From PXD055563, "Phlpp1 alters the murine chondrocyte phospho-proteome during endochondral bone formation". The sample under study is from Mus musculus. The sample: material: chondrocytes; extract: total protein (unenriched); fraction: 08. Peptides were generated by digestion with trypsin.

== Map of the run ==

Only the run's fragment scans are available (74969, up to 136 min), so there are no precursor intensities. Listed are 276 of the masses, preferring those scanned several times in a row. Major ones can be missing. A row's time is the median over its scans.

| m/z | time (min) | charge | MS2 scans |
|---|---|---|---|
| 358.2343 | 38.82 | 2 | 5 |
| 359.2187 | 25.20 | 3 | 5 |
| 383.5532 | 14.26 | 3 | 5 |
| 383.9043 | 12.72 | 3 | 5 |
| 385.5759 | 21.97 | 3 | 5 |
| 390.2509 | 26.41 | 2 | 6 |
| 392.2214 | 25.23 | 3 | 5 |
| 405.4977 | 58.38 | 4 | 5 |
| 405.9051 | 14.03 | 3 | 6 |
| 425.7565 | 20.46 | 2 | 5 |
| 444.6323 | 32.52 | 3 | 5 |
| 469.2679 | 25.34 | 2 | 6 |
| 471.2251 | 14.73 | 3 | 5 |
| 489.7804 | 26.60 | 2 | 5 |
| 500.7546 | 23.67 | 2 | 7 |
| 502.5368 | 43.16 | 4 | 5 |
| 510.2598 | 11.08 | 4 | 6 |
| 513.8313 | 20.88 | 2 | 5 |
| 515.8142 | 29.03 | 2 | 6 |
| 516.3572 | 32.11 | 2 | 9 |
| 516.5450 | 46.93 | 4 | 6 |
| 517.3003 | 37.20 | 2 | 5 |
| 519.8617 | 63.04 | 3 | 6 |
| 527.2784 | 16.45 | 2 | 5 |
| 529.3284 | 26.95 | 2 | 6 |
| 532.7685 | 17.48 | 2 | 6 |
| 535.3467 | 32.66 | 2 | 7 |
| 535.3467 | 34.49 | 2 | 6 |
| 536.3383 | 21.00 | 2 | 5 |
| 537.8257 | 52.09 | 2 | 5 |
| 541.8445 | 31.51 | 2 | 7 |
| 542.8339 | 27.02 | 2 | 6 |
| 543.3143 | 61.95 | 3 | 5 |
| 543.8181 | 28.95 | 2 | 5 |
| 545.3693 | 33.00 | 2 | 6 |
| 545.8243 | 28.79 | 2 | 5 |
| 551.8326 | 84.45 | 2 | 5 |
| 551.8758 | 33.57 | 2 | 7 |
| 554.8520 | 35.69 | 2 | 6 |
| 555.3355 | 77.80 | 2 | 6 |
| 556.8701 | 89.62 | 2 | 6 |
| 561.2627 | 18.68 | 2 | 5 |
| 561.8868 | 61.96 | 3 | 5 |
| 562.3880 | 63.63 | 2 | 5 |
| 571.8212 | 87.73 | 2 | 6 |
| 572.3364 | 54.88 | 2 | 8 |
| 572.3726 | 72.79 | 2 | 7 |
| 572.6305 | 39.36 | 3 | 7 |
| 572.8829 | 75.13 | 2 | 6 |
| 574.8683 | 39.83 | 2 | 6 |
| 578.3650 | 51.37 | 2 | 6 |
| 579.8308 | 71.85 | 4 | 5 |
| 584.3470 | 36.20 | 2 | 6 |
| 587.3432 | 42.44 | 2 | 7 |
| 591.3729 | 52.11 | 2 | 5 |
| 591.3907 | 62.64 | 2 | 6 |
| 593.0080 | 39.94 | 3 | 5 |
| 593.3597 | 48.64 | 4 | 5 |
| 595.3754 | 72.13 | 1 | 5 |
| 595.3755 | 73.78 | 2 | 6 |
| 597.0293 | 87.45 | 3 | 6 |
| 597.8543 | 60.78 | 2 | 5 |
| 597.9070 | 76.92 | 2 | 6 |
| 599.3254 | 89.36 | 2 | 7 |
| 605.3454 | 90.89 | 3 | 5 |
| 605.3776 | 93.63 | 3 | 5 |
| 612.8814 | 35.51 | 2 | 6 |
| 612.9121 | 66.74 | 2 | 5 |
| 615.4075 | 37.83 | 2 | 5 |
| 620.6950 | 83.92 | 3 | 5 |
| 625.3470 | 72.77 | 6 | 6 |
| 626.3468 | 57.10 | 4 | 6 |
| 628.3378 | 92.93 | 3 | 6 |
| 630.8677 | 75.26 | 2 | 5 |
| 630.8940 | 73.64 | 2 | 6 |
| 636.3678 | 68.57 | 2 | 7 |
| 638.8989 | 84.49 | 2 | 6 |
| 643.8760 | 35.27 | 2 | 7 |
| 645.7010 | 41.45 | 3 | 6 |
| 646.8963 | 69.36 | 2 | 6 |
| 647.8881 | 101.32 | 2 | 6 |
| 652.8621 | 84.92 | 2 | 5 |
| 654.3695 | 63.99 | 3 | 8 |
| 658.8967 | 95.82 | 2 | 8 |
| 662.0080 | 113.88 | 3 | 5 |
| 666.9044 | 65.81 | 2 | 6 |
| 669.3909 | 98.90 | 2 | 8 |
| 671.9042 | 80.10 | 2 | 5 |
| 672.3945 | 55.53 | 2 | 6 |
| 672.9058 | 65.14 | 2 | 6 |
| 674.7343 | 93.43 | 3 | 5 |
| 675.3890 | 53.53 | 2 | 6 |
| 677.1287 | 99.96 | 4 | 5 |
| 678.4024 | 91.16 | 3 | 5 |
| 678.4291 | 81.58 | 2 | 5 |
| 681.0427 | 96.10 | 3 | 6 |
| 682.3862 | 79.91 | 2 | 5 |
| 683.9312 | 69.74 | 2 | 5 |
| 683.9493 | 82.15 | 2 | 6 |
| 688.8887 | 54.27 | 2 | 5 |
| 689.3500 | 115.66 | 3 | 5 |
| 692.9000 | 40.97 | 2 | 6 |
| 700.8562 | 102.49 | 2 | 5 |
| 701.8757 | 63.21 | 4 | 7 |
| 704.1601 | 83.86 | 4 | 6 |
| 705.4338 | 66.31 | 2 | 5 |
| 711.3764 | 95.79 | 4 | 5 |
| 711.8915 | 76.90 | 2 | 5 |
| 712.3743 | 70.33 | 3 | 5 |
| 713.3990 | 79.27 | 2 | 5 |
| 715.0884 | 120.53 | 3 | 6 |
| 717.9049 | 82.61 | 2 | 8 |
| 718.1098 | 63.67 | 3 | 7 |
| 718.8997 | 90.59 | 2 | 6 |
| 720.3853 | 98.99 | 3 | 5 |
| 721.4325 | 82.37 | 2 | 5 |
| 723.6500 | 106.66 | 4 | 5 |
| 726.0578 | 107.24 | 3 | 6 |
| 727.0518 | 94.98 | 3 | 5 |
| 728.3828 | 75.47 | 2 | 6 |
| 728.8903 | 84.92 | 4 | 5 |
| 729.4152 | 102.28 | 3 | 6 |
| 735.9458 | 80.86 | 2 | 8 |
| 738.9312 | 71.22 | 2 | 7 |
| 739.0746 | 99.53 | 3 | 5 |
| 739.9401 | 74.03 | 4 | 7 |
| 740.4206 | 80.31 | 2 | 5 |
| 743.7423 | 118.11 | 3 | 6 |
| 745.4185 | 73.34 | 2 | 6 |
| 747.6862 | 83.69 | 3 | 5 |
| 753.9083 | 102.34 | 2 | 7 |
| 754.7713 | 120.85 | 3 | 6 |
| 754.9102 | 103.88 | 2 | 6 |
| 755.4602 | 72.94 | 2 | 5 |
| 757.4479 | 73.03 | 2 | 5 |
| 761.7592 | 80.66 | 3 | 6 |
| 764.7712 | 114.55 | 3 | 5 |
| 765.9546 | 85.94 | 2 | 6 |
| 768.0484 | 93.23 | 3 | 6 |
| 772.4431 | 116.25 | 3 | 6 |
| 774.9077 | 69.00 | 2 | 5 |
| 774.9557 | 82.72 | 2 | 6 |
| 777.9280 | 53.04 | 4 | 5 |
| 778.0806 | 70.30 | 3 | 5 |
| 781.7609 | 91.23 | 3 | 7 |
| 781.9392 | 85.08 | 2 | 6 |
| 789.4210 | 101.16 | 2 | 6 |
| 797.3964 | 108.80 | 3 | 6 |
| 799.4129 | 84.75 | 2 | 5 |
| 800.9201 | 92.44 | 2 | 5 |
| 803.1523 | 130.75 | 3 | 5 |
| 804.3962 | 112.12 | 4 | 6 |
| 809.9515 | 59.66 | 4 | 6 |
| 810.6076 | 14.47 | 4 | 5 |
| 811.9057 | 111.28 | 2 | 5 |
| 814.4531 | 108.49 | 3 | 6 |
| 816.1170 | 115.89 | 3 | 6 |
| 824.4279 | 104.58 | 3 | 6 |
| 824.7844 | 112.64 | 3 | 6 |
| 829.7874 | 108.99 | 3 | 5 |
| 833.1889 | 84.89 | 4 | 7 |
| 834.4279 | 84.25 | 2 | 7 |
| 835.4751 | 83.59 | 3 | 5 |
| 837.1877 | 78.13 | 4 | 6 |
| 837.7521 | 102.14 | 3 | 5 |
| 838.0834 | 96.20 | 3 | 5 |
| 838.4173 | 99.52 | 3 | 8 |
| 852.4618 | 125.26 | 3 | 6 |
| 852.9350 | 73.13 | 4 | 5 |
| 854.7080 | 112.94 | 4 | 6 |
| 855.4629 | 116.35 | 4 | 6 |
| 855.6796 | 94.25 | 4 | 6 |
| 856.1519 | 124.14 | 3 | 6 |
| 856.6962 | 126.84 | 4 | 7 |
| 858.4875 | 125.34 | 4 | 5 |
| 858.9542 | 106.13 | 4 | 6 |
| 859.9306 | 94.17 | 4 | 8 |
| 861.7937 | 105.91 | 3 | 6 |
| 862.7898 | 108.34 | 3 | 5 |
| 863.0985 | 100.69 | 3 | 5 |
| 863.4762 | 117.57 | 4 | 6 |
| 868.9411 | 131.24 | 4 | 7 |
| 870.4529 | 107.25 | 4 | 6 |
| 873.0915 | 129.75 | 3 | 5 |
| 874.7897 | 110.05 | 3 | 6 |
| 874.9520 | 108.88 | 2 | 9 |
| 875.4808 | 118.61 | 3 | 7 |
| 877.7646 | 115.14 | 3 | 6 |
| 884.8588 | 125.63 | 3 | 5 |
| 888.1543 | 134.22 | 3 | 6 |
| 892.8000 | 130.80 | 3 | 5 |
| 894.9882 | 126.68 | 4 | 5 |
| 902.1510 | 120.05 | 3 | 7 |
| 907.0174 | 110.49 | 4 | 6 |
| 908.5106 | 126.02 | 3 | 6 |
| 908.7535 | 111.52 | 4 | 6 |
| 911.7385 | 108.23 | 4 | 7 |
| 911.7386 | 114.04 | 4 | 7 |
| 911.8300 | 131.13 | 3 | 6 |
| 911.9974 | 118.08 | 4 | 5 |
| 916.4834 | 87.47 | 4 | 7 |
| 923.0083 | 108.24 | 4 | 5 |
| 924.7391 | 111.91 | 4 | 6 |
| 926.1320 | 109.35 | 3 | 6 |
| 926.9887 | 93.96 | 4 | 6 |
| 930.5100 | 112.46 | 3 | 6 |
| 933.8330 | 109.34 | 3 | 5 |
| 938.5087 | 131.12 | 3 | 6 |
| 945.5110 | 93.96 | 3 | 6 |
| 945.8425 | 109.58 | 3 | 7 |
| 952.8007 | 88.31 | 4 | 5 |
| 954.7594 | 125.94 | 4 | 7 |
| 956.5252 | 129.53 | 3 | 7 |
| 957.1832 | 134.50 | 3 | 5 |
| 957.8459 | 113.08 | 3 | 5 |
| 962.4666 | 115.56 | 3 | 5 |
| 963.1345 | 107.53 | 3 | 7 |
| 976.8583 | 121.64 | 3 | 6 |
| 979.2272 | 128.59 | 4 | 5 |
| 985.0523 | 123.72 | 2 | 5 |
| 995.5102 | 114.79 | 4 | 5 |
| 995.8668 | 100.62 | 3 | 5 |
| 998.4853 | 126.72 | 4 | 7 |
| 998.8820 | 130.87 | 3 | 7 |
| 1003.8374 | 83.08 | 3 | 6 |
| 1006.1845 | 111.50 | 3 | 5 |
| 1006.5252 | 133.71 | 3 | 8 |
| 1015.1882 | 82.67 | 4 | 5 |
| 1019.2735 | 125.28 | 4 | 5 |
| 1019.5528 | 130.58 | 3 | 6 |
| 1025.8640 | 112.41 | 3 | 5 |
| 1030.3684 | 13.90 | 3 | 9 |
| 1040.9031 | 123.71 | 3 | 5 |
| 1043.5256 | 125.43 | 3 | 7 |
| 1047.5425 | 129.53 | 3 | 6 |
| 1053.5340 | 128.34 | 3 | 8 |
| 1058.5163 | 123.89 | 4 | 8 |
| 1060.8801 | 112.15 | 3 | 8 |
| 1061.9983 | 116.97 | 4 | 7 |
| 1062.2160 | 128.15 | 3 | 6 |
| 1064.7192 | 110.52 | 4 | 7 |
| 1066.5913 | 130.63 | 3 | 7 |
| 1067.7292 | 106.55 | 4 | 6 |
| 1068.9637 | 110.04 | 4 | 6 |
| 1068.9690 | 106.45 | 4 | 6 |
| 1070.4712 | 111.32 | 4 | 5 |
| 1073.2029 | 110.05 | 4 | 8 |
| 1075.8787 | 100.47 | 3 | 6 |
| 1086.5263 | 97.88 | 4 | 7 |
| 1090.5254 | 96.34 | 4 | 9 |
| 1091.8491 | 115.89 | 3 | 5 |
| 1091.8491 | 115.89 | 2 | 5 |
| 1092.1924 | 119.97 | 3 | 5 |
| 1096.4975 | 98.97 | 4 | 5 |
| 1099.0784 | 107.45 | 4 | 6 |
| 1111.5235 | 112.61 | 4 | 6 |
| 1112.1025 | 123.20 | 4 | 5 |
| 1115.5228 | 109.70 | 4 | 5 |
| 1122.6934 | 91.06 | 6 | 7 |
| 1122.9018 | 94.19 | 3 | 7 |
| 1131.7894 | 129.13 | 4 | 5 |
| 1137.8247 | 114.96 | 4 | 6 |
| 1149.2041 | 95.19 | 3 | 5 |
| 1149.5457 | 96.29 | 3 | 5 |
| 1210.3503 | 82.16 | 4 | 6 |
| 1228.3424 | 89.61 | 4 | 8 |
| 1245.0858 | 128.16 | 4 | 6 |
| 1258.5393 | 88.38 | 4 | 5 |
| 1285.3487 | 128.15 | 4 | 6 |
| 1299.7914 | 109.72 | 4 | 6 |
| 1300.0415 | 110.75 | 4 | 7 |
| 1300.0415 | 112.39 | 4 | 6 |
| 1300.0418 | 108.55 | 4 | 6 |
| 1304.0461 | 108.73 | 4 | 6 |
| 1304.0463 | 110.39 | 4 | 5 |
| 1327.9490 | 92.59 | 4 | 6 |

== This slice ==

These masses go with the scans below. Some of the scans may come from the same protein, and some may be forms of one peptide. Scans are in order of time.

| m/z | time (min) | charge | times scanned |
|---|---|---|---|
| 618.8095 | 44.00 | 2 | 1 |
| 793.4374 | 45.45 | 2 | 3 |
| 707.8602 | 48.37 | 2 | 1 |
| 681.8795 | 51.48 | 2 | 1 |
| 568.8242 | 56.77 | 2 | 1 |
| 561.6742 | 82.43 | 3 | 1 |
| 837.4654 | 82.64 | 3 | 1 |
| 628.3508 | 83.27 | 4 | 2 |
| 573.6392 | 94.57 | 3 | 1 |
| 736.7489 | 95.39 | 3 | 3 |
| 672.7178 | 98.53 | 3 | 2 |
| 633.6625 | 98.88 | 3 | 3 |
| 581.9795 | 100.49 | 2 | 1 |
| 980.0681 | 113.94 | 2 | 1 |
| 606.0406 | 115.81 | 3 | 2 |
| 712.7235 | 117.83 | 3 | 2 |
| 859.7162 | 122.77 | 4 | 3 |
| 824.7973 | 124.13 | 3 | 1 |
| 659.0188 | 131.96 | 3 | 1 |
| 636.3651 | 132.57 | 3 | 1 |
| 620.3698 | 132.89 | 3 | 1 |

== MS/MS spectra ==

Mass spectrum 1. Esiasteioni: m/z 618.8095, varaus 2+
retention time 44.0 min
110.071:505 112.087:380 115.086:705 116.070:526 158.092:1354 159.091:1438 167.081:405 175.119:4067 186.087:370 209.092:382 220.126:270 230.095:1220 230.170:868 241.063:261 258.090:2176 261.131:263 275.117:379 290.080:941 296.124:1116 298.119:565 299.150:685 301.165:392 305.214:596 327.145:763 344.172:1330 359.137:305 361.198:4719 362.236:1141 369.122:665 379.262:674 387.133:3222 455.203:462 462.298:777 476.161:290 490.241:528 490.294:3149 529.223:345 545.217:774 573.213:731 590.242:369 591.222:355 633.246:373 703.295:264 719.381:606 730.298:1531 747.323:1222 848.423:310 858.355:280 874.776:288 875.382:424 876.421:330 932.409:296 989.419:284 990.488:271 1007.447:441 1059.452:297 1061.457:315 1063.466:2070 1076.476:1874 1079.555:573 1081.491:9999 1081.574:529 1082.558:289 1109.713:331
Ions assigned:
- 175.119: y1 +R
- 361.198: y2 +W
- 490.241: y3 +E
- 747.323: y5 +PC[Carbamidomethyl]
- 875.382: y6 +Q
- 362.236: b1 +[TMTpro]-G
- 490.294: b2 +Q
- 876.421: b5 +PC[Carbamidomethyl]E
- 158.092: y1-17
- 344.172: y2-17
- 633.246: y4-17
- 730.298: y5-17
- 858.355: y6-17
- 462.298: a2
- 848.423: a5
- 369.122: PC[Carbamidomethyl]E-18 internal
- 387.133: PC[Carbamidomethyl]E internal
- 476.161: C[Carbamidomethyl]EW internal
- 573.213: PC[Carbamidomethyl]EW internal
- 112.087: imm R-17
- 159.091: imm W
- 305.214: tag ion
Putative peptide: [TMTpro]-GQPC[Carbamidomethyl]EWR (0.95)
From: Endoplasmic reticulum transmembrane helix translocase (Atp13a1, Q9EPE9)

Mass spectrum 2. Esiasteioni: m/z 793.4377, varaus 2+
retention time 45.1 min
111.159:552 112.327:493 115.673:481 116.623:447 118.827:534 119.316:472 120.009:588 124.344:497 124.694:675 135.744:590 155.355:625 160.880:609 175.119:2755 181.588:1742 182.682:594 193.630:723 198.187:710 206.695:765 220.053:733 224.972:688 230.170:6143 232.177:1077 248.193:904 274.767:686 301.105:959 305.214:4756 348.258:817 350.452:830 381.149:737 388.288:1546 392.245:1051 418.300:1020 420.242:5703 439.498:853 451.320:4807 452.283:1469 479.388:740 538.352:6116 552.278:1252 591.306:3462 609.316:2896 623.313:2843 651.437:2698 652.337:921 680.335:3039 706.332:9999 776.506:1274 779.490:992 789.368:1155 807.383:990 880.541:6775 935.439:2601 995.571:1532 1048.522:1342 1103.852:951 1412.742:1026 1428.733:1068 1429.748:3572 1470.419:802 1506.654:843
Ions assigned:
- 451.320: y1 +K[TMTpro]
- 538.352: y2 +S
- 651.437: y3 +L
- 779.490: y4 +Q
- 880.541: y5 +T
- 995.571: y6 +N[Deamidated]
- 420.242: b1 +[TMTpro]-D
- 591.306: b3 +GN
- 706.332: b4 +N[Deamidated]
- 807.383: b5 +T
- 935.439: b6 +Q
- 1048.522: b7 +L
- 789.368: b5-18
- 392.245: a1
- 305.214: tag ion
Putative peptide: [TMTpro]-DGNN[Deamidated]TQLSK[TMTpro] (0.99)
From: Protein S100-A11 (S100a11, P50543)

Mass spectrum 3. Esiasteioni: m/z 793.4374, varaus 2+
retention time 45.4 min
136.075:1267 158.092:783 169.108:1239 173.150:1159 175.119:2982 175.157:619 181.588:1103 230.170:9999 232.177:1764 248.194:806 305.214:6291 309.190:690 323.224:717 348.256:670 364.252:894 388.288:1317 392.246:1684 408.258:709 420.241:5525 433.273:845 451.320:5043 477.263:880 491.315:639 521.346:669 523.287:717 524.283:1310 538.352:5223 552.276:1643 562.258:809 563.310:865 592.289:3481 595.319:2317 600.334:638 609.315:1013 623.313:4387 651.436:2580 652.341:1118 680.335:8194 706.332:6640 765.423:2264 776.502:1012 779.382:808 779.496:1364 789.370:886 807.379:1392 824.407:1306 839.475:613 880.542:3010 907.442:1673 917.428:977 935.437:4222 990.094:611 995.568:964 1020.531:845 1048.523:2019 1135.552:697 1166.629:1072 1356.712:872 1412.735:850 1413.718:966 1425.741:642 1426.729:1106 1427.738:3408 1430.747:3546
The same precursor as scan 2 and at about the same time. A modification may sit on another residue here, which would move the fragments between the two sites. The peaks in common include that scan's b5, b6, b7, y1, y2, y3, y4 and y5.
Ions assigned:
- 451.320: y1 +K[TMTpro]
- 538.352: y2 +S
- 651.436: y3 +L
- 779.496: y4 +Q
- 880.542: y5 +T
- 1166.629: y8 +GN[Deamidated]N
- 420.241: b1 +[TMTpro]-D
- 477.263: b2 +G
- 592.289: b3 +N[Deamidated]
- 706.332: b4 +N
- 807.379: b5 +T
- 935.437: b6 +Q
- 1048.523: b7 +L
- 1135.552: b8 +S
- 789.370: b5-18
- 917.428: b6-18
- 392.246: a1
- 779.382: a5
- 907.442: a6
- 1020.531: a7
- 305.214: tag ion
Putative peptide: [TMTpro]-DGN[Deamidated]NTQLSK[TMTpro] (0.70); or [TMTpro]-DGNN[Deamidated]TQLSK[TMTpro] (0.30)
Localization is not certain.
From: Protein S100-A11 (S100a11, P50543)

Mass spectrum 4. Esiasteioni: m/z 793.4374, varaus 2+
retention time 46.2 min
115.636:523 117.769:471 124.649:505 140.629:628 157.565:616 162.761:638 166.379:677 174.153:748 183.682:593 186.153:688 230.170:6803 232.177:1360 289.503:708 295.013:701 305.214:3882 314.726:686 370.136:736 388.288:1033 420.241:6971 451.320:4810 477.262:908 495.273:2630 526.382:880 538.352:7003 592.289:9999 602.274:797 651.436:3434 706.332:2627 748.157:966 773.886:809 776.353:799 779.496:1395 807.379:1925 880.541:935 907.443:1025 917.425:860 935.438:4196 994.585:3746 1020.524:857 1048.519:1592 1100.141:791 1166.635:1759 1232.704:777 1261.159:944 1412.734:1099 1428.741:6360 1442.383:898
The same precursor as scan 2. A modification may sit on another residue here, which would move the fragments between the two sites. Shared peaks include that scan's b5, b6, b7, y1, y2, y3, y4 and y5.
Ions assigned:
- 451.320: y1 +K[TMTpro]
- 538.352: y2 +S
- 651.436: y3 +L
- 779.496: y4 +Q
- 880.541: y5 +T
- 994.585: y6 +N
- 1166.635: y8 +GN[Deamidated]
- 420.241: b1 +[TMTpro]-D
- 477.262: b2 +G
- 592.289: b3 +N[Deamidated]
- 706.332: b4 +N
- 807.379: b5 +T
- 935.438: b6 +Q
- 1048.519: b7 +L
- 917.425: b6-18
- 907.443: a6
- 1020.524: a7
- 305.214: tag ion
Putative peptide: [TMTpro]-DGN[Deamidated]NTQLSK[TMTpro] (0.99)
From: Protein S100-A11 (S100a11, P50543)

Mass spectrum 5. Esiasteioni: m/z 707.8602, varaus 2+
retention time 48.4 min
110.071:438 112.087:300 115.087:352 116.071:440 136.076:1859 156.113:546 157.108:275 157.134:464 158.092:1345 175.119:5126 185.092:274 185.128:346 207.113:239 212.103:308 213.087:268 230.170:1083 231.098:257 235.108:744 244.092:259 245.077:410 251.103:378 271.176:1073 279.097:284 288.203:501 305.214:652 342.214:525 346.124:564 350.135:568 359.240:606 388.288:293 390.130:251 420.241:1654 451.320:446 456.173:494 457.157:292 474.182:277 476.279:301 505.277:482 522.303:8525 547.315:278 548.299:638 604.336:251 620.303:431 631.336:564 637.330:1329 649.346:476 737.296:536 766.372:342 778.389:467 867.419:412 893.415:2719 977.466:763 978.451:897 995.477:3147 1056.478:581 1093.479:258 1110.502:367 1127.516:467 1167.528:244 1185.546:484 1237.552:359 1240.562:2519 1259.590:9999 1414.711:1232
Ions assigned:
- 175.119: y1 +R
- 288.203: y2 +L
- 359.240: y3 +A
- 522.303: y4 +Y
- 637.330: y5 +D
- 766.372: y6 +E
- 867.419: y7 +T
- 995.477: y8 +Q
- 420.241: b1 +[TMTpro]-D
- 548.299: b2 +Q
- 649.346: b3 +T
- 778.389: b4 +E
- 893.415: b5 +D
- 1056.478: b6 +Y
- 1127.516: b7 +A
- 157.108: y1-18
- 158.092: y1-17
- 271.176: y2-17
- 342.214: y3-17
- 505.277: y4-17
- 620.303: y5-17
- 977.466: y8-18
- 978.451: y8-17
- 631.336: b3-18
- 1414.711: parent
- 157.134: AL-28 internal
- 185.128: AL internal
- 207.113: YA-28 internal
- 213.087: TE-18 internal
- 231.098: TE internal
- 235.108: YA internal
- 245.077: ED internal
- 251.103: DY-28 internal
- 279.097: DY internal
- 346.124: TED internal
- 350.135: DYA internal
- 474.182: QTED internal
- 112.087: imm R-17
- 136.076: imm Y
- 305.214: tag ion
Putative peptide: [TMTpro]-DQTEDYALR (0.99)
From: Methionine synthase (Mtr, A6H5Y3)

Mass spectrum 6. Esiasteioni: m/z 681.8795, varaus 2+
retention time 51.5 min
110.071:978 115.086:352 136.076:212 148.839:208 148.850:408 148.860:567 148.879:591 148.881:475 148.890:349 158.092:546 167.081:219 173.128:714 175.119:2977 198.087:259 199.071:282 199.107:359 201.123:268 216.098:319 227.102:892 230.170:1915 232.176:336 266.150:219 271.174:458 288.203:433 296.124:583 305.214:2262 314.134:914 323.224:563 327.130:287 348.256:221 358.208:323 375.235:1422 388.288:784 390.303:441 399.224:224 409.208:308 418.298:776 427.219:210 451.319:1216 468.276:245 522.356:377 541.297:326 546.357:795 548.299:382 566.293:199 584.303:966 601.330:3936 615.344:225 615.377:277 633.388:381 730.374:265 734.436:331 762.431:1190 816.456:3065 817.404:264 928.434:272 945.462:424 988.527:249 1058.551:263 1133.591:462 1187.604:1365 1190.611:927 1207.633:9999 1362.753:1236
Ions assigned:
- 175.119: y1 +R
- 288.203: y2 +I
- 375.235: y3 +S
- 601.330: y5 +PE
- 730.374: y6 +E
- 817.404: y7 +S
- 409.208: y7^2
- 945.462: y8 +Q
- 418.298: b1 +[TMTpro]-L
- 546.357: b2 +Q
- 633.388: b3 +S
- 762.431: b4 +E
- 988.527: b6 +PE
- 158.092: y1-17
- 271.174: y2-17
- 358.208: y3-17
- 584.303: y5-17
- 928.434: y8-17
- 615.377: b3-18
- 390.303: a1
- 734.436: a4
- 1362.753: parent
- 296.124: SEP-18 internal
- 314.134: SEP internal
- 427.219: PESI internal
- 305.214: tag ion
Putative peptide: [TMTpro]-LQSEPESIR (0.99)
From: Clathrin light chain A (Clta, O08585)

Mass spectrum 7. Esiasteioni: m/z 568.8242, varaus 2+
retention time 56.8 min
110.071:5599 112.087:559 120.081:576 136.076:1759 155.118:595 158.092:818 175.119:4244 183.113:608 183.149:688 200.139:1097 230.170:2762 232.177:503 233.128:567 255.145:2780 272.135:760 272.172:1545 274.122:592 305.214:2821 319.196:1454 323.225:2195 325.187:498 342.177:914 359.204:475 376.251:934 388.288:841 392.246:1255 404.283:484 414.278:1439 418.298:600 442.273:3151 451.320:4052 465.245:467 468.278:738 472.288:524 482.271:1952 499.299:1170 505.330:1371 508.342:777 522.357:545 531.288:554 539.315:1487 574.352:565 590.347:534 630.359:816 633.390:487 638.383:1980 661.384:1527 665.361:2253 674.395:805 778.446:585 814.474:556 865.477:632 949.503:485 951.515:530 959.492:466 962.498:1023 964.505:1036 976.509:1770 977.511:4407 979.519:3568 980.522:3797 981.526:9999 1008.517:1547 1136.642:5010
Ions assigned:
- 175.119: y1 +R
- 272.172: y2 +P
- 359.204: y3 +S
- 472.288: y4 +I
- 392.246: b1 +[TMTpro]-S
- 505.330: b2 +L
- 665.361: b3 +C[Carbamidomethyl]
- 778.446: b4 +I
- 865.477: b5 +S
- 158.092: y1-17
- 255.145: y2-17
- 342.177: y3-17
- 1136.642: parent
- 112.087: imm R-17
- 305.214: tag ion
Putative peptide: [TMTpro]-SLC[Carbamidomethyl]ISPR (0.99)
From: Exosome complex exonuclease RRP42 (Exosc7, Q9D0M0)

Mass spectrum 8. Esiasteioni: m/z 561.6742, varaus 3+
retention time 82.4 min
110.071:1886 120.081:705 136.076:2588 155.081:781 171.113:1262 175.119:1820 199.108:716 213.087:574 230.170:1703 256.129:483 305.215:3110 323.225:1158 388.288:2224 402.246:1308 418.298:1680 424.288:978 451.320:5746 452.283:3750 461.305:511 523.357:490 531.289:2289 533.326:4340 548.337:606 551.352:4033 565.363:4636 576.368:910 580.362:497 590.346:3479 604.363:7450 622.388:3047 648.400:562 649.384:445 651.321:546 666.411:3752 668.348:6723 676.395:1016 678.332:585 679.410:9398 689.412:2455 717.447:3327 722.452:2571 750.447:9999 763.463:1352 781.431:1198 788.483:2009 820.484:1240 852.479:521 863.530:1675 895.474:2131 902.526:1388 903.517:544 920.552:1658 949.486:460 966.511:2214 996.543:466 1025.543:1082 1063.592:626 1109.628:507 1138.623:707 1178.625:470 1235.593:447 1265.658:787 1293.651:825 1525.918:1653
Ions assigned:
- 451.320: y1 +K[TMTpro]
- 565.363: y2 +N
- 666.411: y3 +T
- 763.463: y4 +P
- 820.484: y5 +G
- 452.283: b1 +[TMTpro]-F
- 551.352: b2 +V
- 622.388: b3 +A
- 679.410: b4 +G
- 750.447: b5 +A
- 863.530: b6 +L
- 920.552: b7 +G
- 548.337: y2-17
- 648.400: y3-18
- 649.384: y3-17
- 424.288: a1
- 523.357: a2
- 722.452: a5
- 155.081: GP internal
- 171.113: VA internal
- 199.108: PT internal
- 256.129: GPT internal
- 120.081: imm F
- 305.215: tag ion
Putative peptide: [TMTpro]-FVAGALGPTNK[TMTpro] (0.99)
From: Methionine synthase (Mtr, A6H5Y3)

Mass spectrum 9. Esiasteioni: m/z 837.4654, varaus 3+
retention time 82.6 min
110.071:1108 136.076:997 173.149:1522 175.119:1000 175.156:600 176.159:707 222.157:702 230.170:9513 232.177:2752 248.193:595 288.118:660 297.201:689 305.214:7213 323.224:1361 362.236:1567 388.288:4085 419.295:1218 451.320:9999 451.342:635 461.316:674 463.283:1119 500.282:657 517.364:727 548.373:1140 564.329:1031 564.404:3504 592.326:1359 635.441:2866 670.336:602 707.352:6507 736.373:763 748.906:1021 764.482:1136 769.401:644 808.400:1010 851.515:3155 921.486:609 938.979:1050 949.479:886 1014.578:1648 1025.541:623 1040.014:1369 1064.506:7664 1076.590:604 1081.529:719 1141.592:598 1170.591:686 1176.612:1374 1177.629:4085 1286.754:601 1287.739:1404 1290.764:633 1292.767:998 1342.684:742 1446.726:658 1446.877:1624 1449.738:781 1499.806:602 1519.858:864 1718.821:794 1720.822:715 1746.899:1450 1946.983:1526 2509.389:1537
Ions assigned:
- 451.320: y1 +K[TMTpro]
- 564.404: y2 +L
- 635.441: y3 +A
- 764.482: y4 +E
- 851.515: y5 +S
- 1014.578: y6 +Y
- 1446.877: y7 +K[TMTpro]
- 362.236: b1 +[TMTpro]-G
- 463.283: b2 +T
- 592.326: b3 +E
- 707.352: b4 +D
- 949.479: b6 +EL
- 1064.506: b7 +D
- 748.906: b8^2 +K[TMTpro]
- 1746.899: b10 +YS
- 1946.983: b12 +EA
- 564.329: a3
- 921.486: a6
- 288.118: SEA internal
- 136.076: imm Y
- 305.214: tag ion
Putative peptide: [TMTpro]-GTEDELDK[TMTpro]YSEALK[TMTpro] (0.99)
From: Tropomyosin alpha-3 chain (Tpm3, P21107) (or a close relative)

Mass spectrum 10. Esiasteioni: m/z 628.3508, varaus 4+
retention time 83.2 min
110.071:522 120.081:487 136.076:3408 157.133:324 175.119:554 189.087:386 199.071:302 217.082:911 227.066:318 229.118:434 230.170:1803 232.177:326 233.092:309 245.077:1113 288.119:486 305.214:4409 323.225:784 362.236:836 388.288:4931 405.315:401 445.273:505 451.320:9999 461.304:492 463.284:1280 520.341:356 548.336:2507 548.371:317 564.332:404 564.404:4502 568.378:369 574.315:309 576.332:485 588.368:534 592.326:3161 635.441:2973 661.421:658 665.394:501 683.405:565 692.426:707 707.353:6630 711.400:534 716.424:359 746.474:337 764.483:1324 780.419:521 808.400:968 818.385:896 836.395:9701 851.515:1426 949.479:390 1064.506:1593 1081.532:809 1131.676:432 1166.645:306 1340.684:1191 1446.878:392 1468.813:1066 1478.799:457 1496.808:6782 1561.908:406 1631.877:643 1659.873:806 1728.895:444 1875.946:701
Same neutral mass as scan 9, at another charge. The peaks in common include scan 9's b6, b7, y1, y2, y3, y4, y5 and y7.
Ions assigned:
- 451.320: y1 +K[TMTpro]
- 564.404: y2 +L
- 635.441: y3 +A
- 764.483: y4 +E
- 851.515: y5 +S
- 1446.878: y7 +K[TMTpro]Y
- 1561.908: y8 +D
- 362.236: b1 +[TMTpro]-G
- 463.284: b2 +T
- 592.326: b3 +E
- 707.353: b4 +D
- 836.395: b5 +E
- 949.479: b6 +L
- 1064.506: b7 +D
- 1496.808: b8 +K[TMTpro]
- 1659.873: b9 +Y
- 1875.946: b11 +SE
- 746.474: y4-18
- 445.273: b2-18
- 574.315: b3-18
- 818.385: b5-18
- 1478.799: b8-18
- 1728.895: b10-18
- 564.332: a3
- 808.400: a5
- 1468.813: a8
- 1631.877: a9
- 189.087: SE-28 internal
- 199.071: SE-18 internal
- 217.082: SE internal
- 227.066: ED-18 internal
- 229.118: LD internal
- 245.077: ED internal
- 288.119: SEA internal
- 520.341: DK[TMTpro]-28 internal
- 548.336: DK[TMTpro] internal
- 661.421: LDK[TMTpro] internal
- 665.394: K[TMTpro]YS-18 internal
- 683.405: K[TMTpro]YS internal
- 711.400: DK[TMTpro]Y internal
- 136.076: imm Y
- 305.214: tag ion
Putative peptide: [TMTpro]-GTEDELDK[TMTpro]YSEALK[TMTpro] (0.99)
From: Tropomyosin alpha-3 chain (Tpm3, P21107) (or a close relative)

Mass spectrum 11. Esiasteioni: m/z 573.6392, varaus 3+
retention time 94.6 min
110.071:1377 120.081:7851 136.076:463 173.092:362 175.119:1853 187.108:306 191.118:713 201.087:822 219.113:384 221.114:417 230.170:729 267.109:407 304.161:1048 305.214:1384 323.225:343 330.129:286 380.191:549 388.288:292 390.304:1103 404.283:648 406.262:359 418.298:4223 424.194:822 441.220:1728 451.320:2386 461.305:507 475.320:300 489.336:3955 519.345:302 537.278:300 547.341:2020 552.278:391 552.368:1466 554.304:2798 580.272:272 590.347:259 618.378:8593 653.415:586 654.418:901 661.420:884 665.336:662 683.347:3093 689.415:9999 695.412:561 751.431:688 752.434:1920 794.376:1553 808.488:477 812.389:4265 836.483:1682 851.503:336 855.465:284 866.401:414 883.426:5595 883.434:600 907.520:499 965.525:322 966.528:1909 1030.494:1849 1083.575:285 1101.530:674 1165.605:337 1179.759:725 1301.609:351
Ions assigned:
- 175.119: y1 +R
- 304.161: y2 +E
- 441.220: y3 +H
- 221.114: y3^2
- 554.304: y4 +L
- 683.347: y5 +E
- 812.389: y6 +E
- 883.426: y7 +A
- 1030.494: y8 +F
- 1101.530: y9 +A
- 1301.609: y11 +AE
- 418.298: b1 +[TMTpro]-L
- 489.336: b2 +A
- 618.378: b3 +E
- 689.415: b4 +A
- 836.483: b5 +F
- 907.520: b6 +A
- 1165.605: b8 +EE
- 424.194: y3-17
- 537.278: y4-17
- 665.336: y5-18
- 794.376: y6-18
- 866.401: y7-17
- 390.304: a1
- 661.420: a4
- 808.488: a5
- 173.092: AE-28 internal
- 191.118: AF-28 internal
- 201.087: AE internal
- 219.113: AF internal
- 267.109: HE internal
- 330.129: AEE internal
- 380.191: ELH internal
- 110.071: imm H
- 120.081: imm F
- 305.214: tag ion
Putative peptide: [TMTpro]-LAEAFAEELHER (0.99)
From: Methionine synthase (Mtr, A6H5Y3)

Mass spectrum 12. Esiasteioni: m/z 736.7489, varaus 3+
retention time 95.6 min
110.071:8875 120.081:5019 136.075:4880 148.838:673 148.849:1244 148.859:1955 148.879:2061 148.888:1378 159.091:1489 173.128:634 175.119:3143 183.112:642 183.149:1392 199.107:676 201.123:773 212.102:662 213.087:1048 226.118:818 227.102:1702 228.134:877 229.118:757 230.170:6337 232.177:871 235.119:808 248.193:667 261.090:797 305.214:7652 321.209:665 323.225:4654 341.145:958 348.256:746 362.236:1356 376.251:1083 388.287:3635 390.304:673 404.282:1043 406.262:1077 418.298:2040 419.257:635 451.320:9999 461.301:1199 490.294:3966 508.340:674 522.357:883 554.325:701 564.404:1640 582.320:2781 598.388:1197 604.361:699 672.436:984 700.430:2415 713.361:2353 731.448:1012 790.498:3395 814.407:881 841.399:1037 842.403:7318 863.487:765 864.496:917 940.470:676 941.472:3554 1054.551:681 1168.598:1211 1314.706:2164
Ions assigned:
- 451.320: y1 +K[TMTpro]
- 564.404: y2 +I
- 790.498: y4 +PE
- 362.236: b1 +[TMTpro]-G
- 419.257: b2 +G
- 582.320: b3 +Y
- 713.361: b4 +M
- 842.403: b5 +E
- 941.472: b6 +V
- 1054.551: b7 +I
- 1168.598: b8 +N
- 814.407: b12-17^2
- 554.325: a3
- 110.071: imm H
- 136.075: imm Y
- 305.214: tag ion
Putative peptide: [TMTpro]-GGYMEVINLHPEIK[TMTpro] (0.99)
From: Alanine aminotransferase 2 (Gpt2, Q8BGT5)

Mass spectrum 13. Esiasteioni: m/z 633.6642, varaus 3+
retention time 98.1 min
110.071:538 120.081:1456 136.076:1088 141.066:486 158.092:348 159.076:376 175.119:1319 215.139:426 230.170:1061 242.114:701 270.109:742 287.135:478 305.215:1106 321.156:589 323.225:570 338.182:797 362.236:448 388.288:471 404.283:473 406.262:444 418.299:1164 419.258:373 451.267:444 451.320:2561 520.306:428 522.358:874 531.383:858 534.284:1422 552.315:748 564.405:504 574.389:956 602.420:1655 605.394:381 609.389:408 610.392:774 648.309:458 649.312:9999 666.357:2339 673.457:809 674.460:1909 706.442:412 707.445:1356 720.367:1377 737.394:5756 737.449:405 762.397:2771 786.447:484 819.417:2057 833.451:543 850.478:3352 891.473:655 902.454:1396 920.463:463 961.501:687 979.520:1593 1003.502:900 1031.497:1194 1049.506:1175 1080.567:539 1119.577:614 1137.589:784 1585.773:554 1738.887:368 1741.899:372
Ions assigned:
- 175.119: y1 +R
- 338.182: y2 +Y
- 451.267: y3 +L
- 552.315: y4 +T
- 666.357: y5 +N
- 737.394: y6 +A
- 850.478: y7 +I
- 979.520: y8 +E
- 1080.567: y9 +T
- 1137.589: y10 +G
- 362.236: b1 +[TMTpro]-G
- 419.258: b2 +G
- 534.284: b3 +D
- 649.312: b4 +D
- 762.397: b5 +L
- 819.417: b6 +G
- 920.463: b7 +T
- 1049.506: b8 +E
- 158.092: y1-17
- 321.156: y2-17
- 720.367: y6-17
- 833.451: y7-17
- 961.501: y8-18
- 1119.577: y10-18
- 902.454: b7-18
- 1031.497: b8-18
- 141.066: GT-18 internal
- 159.076: GT internal
- 215.139: TL internal
- 287.135: ANT internal
- 136.076: imm Y
- 305.215: tag ion
Putative peptide: [TMTpro]-GGDDLGTEIANTLYR (0.99)
From: Exosome complex exonuclease RRP42 (Exosc7, Q9D0M0)

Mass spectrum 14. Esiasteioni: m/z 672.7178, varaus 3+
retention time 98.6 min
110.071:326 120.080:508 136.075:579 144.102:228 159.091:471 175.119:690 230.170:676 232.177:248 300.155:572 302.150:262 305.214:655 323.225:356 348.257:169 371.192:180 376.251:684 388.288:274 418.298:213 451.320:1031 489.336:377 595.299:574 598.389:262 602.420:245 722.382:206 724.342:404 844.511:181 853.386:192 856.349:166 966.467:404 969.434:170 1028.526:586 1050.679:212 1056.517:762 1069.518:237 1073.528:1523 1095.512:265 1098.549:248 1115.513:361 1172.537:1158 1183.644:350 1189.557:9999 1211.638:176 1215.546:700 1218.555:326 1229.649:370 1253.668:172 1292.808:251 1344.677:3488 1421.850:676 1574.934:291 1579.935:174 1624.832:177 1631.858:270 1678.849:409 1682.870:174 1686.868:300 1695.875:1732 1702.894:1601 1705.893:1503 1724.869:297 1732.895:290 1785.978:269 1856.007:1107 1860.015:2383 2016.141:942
Ions assigned:
- 175.119: y1 +R
- 595.299: y4 +WYA
- 724.342: y5 +E
- 853.386: y6 +E
- 966.467: y7 +L
- 1095.512: y8 +E
- 376.251: b1 +[TMTpro]-A
- 489.336: b2 +I
- 1050.679: b4 +K[TMTpro]E
- 1292.808: b6 +LE
- 1421.850: b7 +E
- 348.257: a1
- 2016.141: parent
- 136.075: imm Y
- 159.091: imm W
- 305.214: tag ion
Putative peptide: [TMTpro]-AIK[TMTpro]ELEEWYAR (0.90)
From: Clathrin light chain A (Clta, O08585)

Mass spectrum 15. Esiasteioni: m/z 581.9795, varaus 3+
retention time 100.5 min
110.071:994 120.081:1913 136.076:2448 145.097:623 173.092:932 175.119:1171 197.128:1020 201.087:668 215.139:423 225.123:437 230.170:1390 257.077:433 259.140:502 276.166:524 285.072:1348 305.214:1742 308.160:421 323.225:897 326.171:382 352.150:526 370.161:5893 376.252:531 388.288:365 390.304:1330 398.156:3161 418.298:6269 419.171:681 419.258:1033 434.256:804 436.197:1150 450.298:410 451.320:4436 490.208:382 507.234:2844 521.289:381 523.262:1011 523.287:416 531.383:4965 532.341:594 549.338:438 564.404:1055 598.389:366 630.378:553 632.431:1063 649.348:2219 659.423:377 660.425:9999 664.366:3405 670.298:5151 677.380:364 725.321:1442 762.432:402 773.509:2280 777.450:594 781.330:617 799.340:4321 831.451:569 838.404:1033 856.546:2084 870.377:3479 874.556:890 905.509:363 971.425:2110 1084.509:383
Ions assigned:
- 175.119: y1 +R
- 276.166: y2 +T
- 436.197: y3 +C[Carbamidomethyl]
- 507.234: y4 +A
- 670.298: y5 +Y
- 799.340: y6 +E
- 870.377: y7 +A
- 971.425: y8 +T
- 1084.509: y9 +L
- 418.298: b1 +[TMTpro]-L
- 531.383: b2 +I
- 660.425: b3 +E
- 773.509: b4 +L
- 874.556: b5 +T
- 259.140: y2-17
- 419.171: y3-17
- 490.208: y4-17
- 781.330: y6-18
- 856.546: b5-18
- 390.304: a1
- 632.431: a3
- 145.097: TA-28 internal
- 173.092: TA internal
- 197.128: LT-18 internal
- 201.087: AE internal
- 215.139: LT internal
- 136.076: imm Y
- 305.214: tag ion
Putative peptide: [TMTpro]-LIELTAEYAC[Carbamidomethyl]TR (0.99)
From: Complex I assembly factor ACAD9, mitochondrial (Acad9, Q8JZN5)

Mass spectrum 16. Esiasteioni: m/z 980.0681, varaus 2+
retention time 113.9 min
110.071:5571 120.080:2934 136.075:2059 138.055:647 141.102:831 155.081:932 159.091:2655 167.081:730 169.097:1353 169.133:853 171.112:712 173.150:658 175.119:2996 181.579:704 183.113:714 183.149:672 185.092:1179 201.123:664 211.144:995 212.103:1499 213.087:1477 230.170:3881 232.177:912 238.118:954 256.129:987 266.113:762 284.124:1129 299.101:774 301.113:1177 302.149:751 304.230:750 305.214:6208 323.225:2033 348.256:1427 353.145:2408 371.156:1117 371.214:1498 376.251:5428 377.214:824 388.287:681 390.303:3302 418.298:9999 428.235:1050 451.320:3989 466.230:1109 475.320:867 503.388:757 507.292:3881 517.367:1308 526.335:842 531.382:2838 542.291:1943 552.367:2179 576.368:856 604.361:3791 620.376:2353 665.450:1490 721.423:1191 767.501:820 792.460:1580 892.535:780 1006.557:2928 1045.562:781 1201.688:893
Ions assigned:
- 451.320: y1 +K[TMTpro]
- 552.367: y2 +T
- 665.450: y3 +L
- 376.251: b1 +[TMTpro]-A
- 507.292: b2 +M
- 620.376: b3 +L
- 721.423: b4 +T
- 792.460: b5 +A
- 1006.557: b7 +VD
- 348.256: a1
- 159.091: imm W
- 305.214: tag ion
Putative peptide: [TMTpro]-AMLTAVDWTLTK[TMTpro] picked at isotope +1 (0.99)
From: Endoplasmic reticulum transmembrane helix translocase (Atp13a1, Q9EPE9)

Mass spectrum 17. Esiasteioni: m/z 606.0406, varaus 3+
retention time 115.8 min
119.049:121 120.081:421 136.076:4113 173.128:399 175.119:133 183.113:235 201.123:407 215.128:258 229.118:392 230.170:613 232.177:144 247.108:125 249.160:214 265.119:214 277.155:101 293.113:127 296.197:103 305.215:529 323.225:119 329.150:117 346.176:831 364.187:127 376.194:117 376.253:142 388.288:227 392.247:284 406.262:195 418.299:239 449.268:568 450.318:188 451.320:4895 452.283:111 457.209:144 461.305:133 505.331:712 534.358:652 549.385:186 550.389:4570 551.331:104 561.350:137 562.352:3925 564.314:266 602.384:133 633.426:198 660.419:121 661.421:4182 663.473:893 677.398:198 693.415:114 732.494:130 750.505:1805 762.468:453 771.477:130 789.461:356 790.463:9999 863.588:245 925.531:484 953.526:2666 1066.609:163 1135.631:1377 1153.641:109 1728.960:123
Ions assigned:
- 451.320: y1 +K[TMTpro]
- 550.389: y2 +V
- 663.473: y3 +L
- 750.505: y4 +S
- 863.588: y5 +L
- 392.247: b1 +[TMTpro]-S
- 449.268: b2 +G
- 562.352: b3 +I
- 661.421: b4 +V
- 790.463: b5 +E
- 953.526: b6 +Y
- 1066.609: b7 +L
- 1153.641: b8 +S
- 732.494: y4-18
- 1135.631: b8-18
- 534.358: a3
- 633.426: a4
- 762.468: a5
- 925.531: a6
- 173.128: LS-28 internal
- 183.113: LS-18 internal
- 201.123: LS internal
- 229.118: VE internal
- 249.160: YL-28 internal
- 265.119: EY-28 internal
- 277.155: YL internal
- 293.113: EY internal
- 346.176: YLS-18 internal
- 364.187: YLS internal
- 136.076: imm Y
- 305.215: tag ion
Putative peptide: [TMTpro]-SGIVEYLSLVK[TMTpro] (0.99)
From: DNA primase small subunit (Prim1, P20664)

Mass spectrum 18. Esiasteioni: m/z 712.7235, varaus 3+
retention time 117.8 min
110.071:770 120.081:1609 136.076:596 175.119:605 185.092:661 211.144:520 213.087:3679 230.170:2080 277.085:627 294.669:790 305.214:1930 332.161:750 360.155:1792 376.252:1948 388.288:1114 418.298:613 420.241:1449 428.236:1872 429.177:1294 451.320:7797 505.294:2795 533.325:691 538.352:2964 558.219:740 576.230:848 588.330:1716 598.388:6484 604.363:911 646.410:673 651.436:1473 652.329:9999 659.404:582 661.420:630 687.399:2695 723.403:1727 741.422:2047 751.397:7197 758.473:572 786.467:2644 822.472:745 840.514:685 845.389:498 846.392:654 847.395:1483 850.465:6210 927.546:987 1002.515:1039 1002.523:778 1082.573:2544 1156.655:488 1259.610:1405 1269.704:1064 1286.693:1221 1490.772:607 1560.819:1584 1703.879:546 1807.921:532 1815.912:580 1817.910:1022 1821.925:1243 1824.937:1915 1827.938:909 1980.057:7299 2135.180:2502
Ions assigned:
- 451.320: y1 +K[TMTpro]
- 598.388: y2 +F
- 840.514: y4 +EL
- 927.546: y5 +S
- 1286.693: y8 +PDF
- 376.252: b1 +[TMTpro]-A
- 505.294: b2 +E
- 652.329: b3 +M[Oxidation]
- 751.397: b4 +V
- 850.465: b5 +V
- 588.330: b3-64
- 687.399: b4-64
- 786.467: b5-64
- 723.403: a4
- 822.472: a5
- 360.155: PDF internal
- 576.230: PDFSE internal
- 120.081: imm F
- 305.214: tag ion
Putative peptide: [TMTpro]-AEM[Oxidation]VVPDFSELFK[TMTpro] (0.99)
From: Endoplasmic reticulum transmembrane helix translocase (Atp13a1, Q9EPE9)

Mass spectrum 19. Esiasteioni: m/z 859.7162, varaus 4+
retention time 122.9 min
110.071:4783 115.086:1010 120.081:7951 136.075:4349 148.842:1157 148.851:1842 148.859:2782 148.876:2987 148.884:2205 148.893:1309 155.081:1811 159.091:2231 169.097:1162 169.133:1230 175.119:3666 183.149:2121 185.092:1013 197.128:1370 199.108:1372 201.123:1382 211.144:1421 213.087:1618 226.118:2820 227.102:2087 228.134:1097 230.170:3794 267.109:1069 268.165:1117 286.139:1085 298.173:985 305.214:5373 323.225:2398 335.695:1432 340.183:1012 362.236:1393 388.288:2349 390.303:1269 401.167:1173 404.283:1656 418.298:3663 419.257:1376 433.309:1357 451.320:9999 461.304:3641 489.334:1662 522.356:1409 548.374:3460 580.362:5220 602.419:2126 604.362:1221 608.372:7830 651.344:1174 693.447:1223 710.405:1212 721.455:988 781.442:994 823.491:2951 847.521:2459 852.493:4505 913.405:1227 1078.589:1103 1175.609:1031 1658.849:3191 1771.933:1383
Ions assigned:
- 451.320: y1 +K[TMTpro]
- 580.362: y2 +E
- 693.447: y3 +L
- 847.521: y5 +GP
- 362.236: b1 +[TMTpro]-G
- 461.304: b2 +V
- 608.372: b3 +F
- 852.493: b5 +PF
- 1078.589: b7 +PE
- 1658.849: b12
- 1771.933: b13 +L
- 433.309: a2
- 268.165: GPL internal
- 110.071: imm H
- 120.081: imm F
- 305.214: tag ion
Putative peptide: [TMTpro]-GVFPFPEVSQHELSEINQFVGPLEK[TMTpro] (0.90)
From: Complex I assembly factor ACAD9, mitochondrial (Acad9, Q8JZN5)

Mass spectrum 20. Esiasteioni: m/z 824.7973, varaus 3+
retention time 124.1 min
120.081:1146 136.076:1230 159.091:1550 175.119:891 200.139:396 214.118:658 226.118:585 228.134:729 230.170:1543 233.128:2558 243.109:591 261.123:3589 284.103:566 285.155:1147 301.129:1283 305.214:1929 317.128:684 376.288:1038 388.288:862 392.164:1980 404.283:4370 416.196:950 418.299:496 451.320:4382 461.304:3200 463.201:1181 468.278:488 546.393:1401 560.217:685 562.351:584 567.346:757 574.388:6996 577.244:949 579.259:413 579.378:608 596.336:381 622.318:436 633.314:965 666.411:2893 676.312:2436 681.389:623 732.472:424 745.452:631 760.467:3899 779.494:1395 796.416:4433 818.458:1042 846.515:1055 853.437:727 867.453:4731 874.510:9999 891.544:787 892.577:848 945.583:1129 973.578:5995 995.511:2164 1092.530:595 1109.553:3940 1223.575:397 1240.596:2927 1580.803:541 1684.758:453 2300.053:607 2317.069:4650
Ions assigned:
- 451.320: y1 +K[TMTpro]
- 579.378: y2 +Q
- 666.411: y3 +S
- 779.494: y4 +I
- 892.577: y5 +L
- 404.283: b1 +[TMTpro]-V
- 567.346: b2 +Y
- 681.389: b3 +N
- 796.416: b4 +D
- 867.453: b5 +A
- 995.511: b6 +Q
- 1109.553: b7 +N
- 1240.596: b8 +M
- 1580.803: b11 +LNI
- 562.351: y2-17
- 1092.530: b7-17
- 1223.575: b8-17
- 376.288: a1
- 136.076: imm Y
- 305.214: tag ion
Putative peptide: [TMTpro]-VYNDAQNMLNILISQK[TMTpro] (0.99)
From: Methionine synthase (Mtr, A6H5Y3)

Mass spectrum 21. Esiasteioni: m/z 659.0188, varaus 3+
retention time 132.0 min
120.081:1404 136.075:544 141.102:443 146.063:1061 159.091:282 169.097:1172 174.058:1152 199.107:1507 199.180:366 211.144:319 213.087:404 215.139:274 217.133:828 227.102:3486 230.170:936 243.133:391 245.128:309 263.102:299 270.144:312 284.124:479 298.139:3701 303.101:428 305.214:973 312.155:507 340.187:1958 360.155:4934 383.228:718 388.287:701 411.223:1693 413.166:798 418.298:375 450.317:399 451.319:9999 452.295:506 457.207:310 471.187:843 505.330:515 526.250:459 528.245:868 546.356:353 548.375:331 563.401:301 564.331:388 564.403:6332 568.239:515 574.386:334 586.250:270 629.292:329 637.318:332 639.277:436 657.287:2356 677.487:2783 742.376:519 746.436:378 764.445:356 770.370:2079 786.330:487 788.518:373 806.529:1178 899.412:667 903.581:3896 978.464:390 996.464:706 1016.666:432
Ions assigned:
- 451.319: y1 +K[TMTpro]
- 564.403: y2 +L
- 677.487: y3 +L
- 806.529: y4 +E
- 903.581: y5 +P
- 452.295: y5^2
- 1016.666: y6 +L
- 174.058: b1 +[Acetyl]-M
- 303.101: b2 +E
- 788.518: y4-18
- 146.063: a1
- 141.102: PA-28 internal
- 169.097: PA internal
- 199.107: EP-28 internal
- 211.144: LP internal
- 213.087: DP internal
- 215.139: EL-28 internal
- 217.133: PF-28 internal
- 227.102: EP internal
- 243.133: EL internal
- 245.128: PF internal
- 263.102: FD internal
- 284.124: DPA internal
- 298.139: PAE internal
- 340.187: ELP internal
- 360.155: PFD internal
- 411.223: PAEL internal
- 413.166: DPAE internal
- 457.207: PFDP internal
- 528.245: PFDPA internal
- 637.318: PAELPE internal
- 657.287: PFDPAE internal
- 120.081: imm F
- 305.214: tag ion
Putative peptide: [Acetyl]-MEPFDPAELPELLK[TMTpro] (0.99)
From: DNA primase small subunit (Prim1, P20664)

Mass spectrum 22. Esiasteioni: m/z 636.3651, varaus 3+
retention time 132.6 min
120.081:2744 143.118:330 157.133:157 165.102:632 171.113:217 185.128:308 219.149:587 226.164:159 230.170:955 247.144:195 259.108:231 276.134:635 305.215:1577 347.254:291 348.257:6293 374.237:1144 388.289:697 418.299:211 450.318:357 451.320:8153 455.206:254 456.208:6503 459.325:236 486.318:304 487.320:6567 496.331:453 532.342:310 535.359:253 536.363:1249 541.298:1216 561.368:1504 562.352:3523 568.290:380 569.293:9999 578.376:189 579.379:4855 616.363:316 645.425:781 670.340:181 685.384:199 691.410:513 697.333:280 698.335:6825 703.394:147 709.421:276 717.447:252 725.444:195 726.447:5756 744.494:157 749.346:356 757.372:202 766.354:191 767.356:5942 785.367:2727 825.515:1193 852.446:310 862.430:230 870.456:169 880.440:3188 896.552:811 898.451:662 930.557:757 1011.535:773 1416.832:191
Ions assigned:
- 451.320: y1 +K[TMTpro]
- 226.164: y1^2
- 579.379: y2 +Q
- 726.447: y3 +F
- 825.515: y4 +V
- 896.552: y5 +A
- 456.208: b1 +[TMTpro]-C[Trioxidation]
- 569.293: b2 +I
- 698.335: b3 +E
- 785.367: b4 +S
- 898.451: b5 +L
- 1011.535: b6 +I
- 561.368: y2-18
- 562.352: y2-17
- 709.421: y3-17
- 767.356: b4-18
- 880.440: b5-18
- 541.298: a2
- 670.340: a3
- 757.372: a4
- 870.456: a5
- 143.118: AV-28 internal
- 157.133: IA-28 internal
- 171.113: AV internal
- 185.128: IA internal
- 219.149: VF-28 internal
- 247.144: VF internal
- 276.134: FQ internal
- 120.081: imm F
- 305.215: tag ion
Putative peptide: [TMTpro]-C[Trioxidation]IESLIAVFQK[TMTpro] (0.90)
From: Protein S100-A11 (S100a11, P50543)

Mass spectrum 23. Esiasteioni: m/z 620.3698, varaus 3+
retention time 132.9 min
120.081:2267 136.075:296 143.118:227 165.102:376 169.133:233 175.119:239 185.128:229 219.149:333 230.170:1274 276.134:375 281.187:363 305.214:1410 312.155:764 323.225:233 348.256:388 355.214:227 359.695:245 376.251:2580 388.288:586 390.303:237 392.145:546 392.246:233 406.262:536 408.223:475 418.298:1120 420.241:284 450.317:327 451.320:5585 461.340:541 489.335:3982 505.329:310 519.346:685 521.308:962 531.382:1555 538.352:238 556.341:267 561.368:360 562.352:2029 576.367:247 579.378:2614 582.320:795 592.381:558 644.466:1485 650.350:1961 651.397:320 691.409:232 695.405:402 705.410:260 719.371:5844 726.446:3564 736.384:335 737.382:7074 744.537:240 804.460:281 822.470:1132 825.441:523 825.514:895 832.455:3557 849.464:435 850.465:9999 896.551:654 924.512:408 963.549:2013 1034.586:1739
Compared with scan 22, this peptide measures about 47.99 Da lighter. Shared peaks include that scan's y1, y2, y3, y4 and y5. Moved by the same mass: that scan's b1 to 408.223, b2 to 521.308, b3 to 650.350, b4 to 737.382, b5 to 850.465.
Ions assigned:
- 451.320: y1 +K[TMTpro]
- 579.378: y2 +Q
- 726.446: y3 +F
- 825.514: y4 +V
- 896.551: y5 +A
- 408.223: b1 +[TMTpro]-C
- 521.308: b2 +I
- 650.350: b3 +E
- 737.382: b4 +S
- 850.465: b5 +L
- 963.549: b6 +I
- 1034.586: b7 +A
- 561.368: y2-18
- 562.352: y2-17
- 355.214: y3-17^2
- 719.371: b4-18
- 832.455: b5-18
- 822.470: a5
- 185.128: IA internal
- 276.134: FQ internal
- 120.081: imm F
- 305.214: tag ion
Putative peptide: [TMTpro]-CIESLIAVFQK[TMTpro] (0.99)
From: Protein S100-A11 (S100a11, P50543)

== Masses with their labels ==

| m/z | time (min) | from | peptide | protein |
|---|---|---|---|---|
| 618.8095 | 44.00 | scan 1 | [TMTpro]-GQPC[Carbamidomethyl]EWR | Atp13a1 |
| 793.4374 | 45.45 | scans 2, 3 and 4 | [TMTpro]-DGNN[Deamidated]TQLSK[TMTpro] | S100a11 |
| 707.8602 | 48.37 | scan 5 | [TMTpro]-DQTEDYALR | Mtr |
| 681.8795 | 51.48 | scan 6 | [TMTpro]-LQSEPESIR | Clta |
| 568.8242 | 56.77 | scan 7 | [TMTpro]-SLC[Carbamidomethyl]ISPR | Exosc7 |
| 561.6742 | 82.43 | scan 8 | [TMTpro]-FVAGALGPTNK[TMTpro] | Mtr |
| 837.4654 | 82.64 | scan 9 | [TMTpro]-GTEDELDK[TMTpro]YSEALK[TMTpro] | Tpm3 (or a close relative) |
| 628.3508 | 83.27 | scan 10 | [TMTpro]-GTEDELDK[TMTpro]YSEALK[TMTpro] | Tpm3 (or a close relative) |
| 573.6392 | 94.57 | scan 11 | [TMTpro]-LAEAFAEELHER | Mtr |
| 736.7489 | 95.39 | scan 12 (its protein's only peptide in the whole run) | [TMTpro]-GGYMEVINLHPEIK[TMTpro] | Gpt2 (rests on one peptide) |
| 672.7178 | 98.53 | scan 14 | [TMTpro]-AIK[TMTpro]ELEEWYAR | Clta |
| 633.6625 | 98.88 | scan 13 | [TMTpro]-GGDDLGTEIANTLYR | Exosc7 |
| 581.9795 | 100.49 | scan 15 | [TMTpro]-LIELTAEYAC[Carbamidomethyl]TR | Acad9 |
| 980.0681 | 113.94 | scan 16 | [TMTpro]-AMLTAVDWTLTK[TMTpro] picked at isotope +1 | Atp13a1 |
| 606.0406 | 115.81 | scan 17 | [TMTpro]-SGIVEYLSLVK[TMTpro] | Prim1 |
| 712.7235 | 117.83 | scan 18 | [TMTpro]-AEM[Oxidation]VVPDFSELFK[TMTpro] | Atp13a1 |
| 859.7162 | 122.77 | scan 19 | [TMTpro]-GVFPFPEVSQHELSEINQFVGPLEK[TMTpro] | Acad9 |
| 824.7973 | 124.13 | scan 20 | [TMTpro]-VYNDAQNMLNILISQK[TMTpro] | Mtr |
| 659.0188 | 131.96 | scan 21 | [Acetyl]-MEPFDPAELPELLK[TMTpro] | Prim1 |
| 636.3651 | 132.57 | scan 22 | [TMTpro]-C[Trioxidation]IESLIAVFQK[TMTpro] | S100a11 |
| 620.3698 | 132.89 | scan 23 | [TMTpro]-CIESLIAVFQK[TMTpro] | S100a11 |

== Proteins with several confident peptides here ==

- Scans 1, 16 and 18: 3 peptides of Endoplasmic reticulum transmembrane helix translocase (Atp13a1, Q9EPE9). These scans cover residues 224-236, 590-601 and 776-782 of its 1200 residues.
- Scans 2, 3, 4, 22 and 23: 2 peptides of Protein S100-A11 (S100a11, P50543). These scans cover residues 8-18 and 23-31 of its 98 residues.
- Scans 5, 8, 11 and 20: 4 peptides of Methionine synthase (Mtr, A6H5Y3). These scans cover residues 128-138, 997-1012, 1121-1132 and 1224-1232 of its 1253 residues.
- Scans 6 and 14: 2 peptides of Clathrin light chain A (Clta, O08585). These scans cover residues 102-110 and 138-148 of its 235 residues.
- Scans 7 and 13: 2 peptides of Exosome complex exonuclease RRP42 (Exosc7, Q9D0M0). These scans cover residues 97-111 and 123-129 of its 291 residues.
- Scans 15 and 19: 2 peptides of Complex I assembly factor ACAD9, mitochondrial (Acad9, Q8JZN5). These scans cover residues 56-80 and 322-333 of its 625 residues.
- Scans 17 and 21: 2 peptides of DNA primase small subunit (Prim1, P20664). These scans cover residues 1-14 and 183-193 of its 417 residues.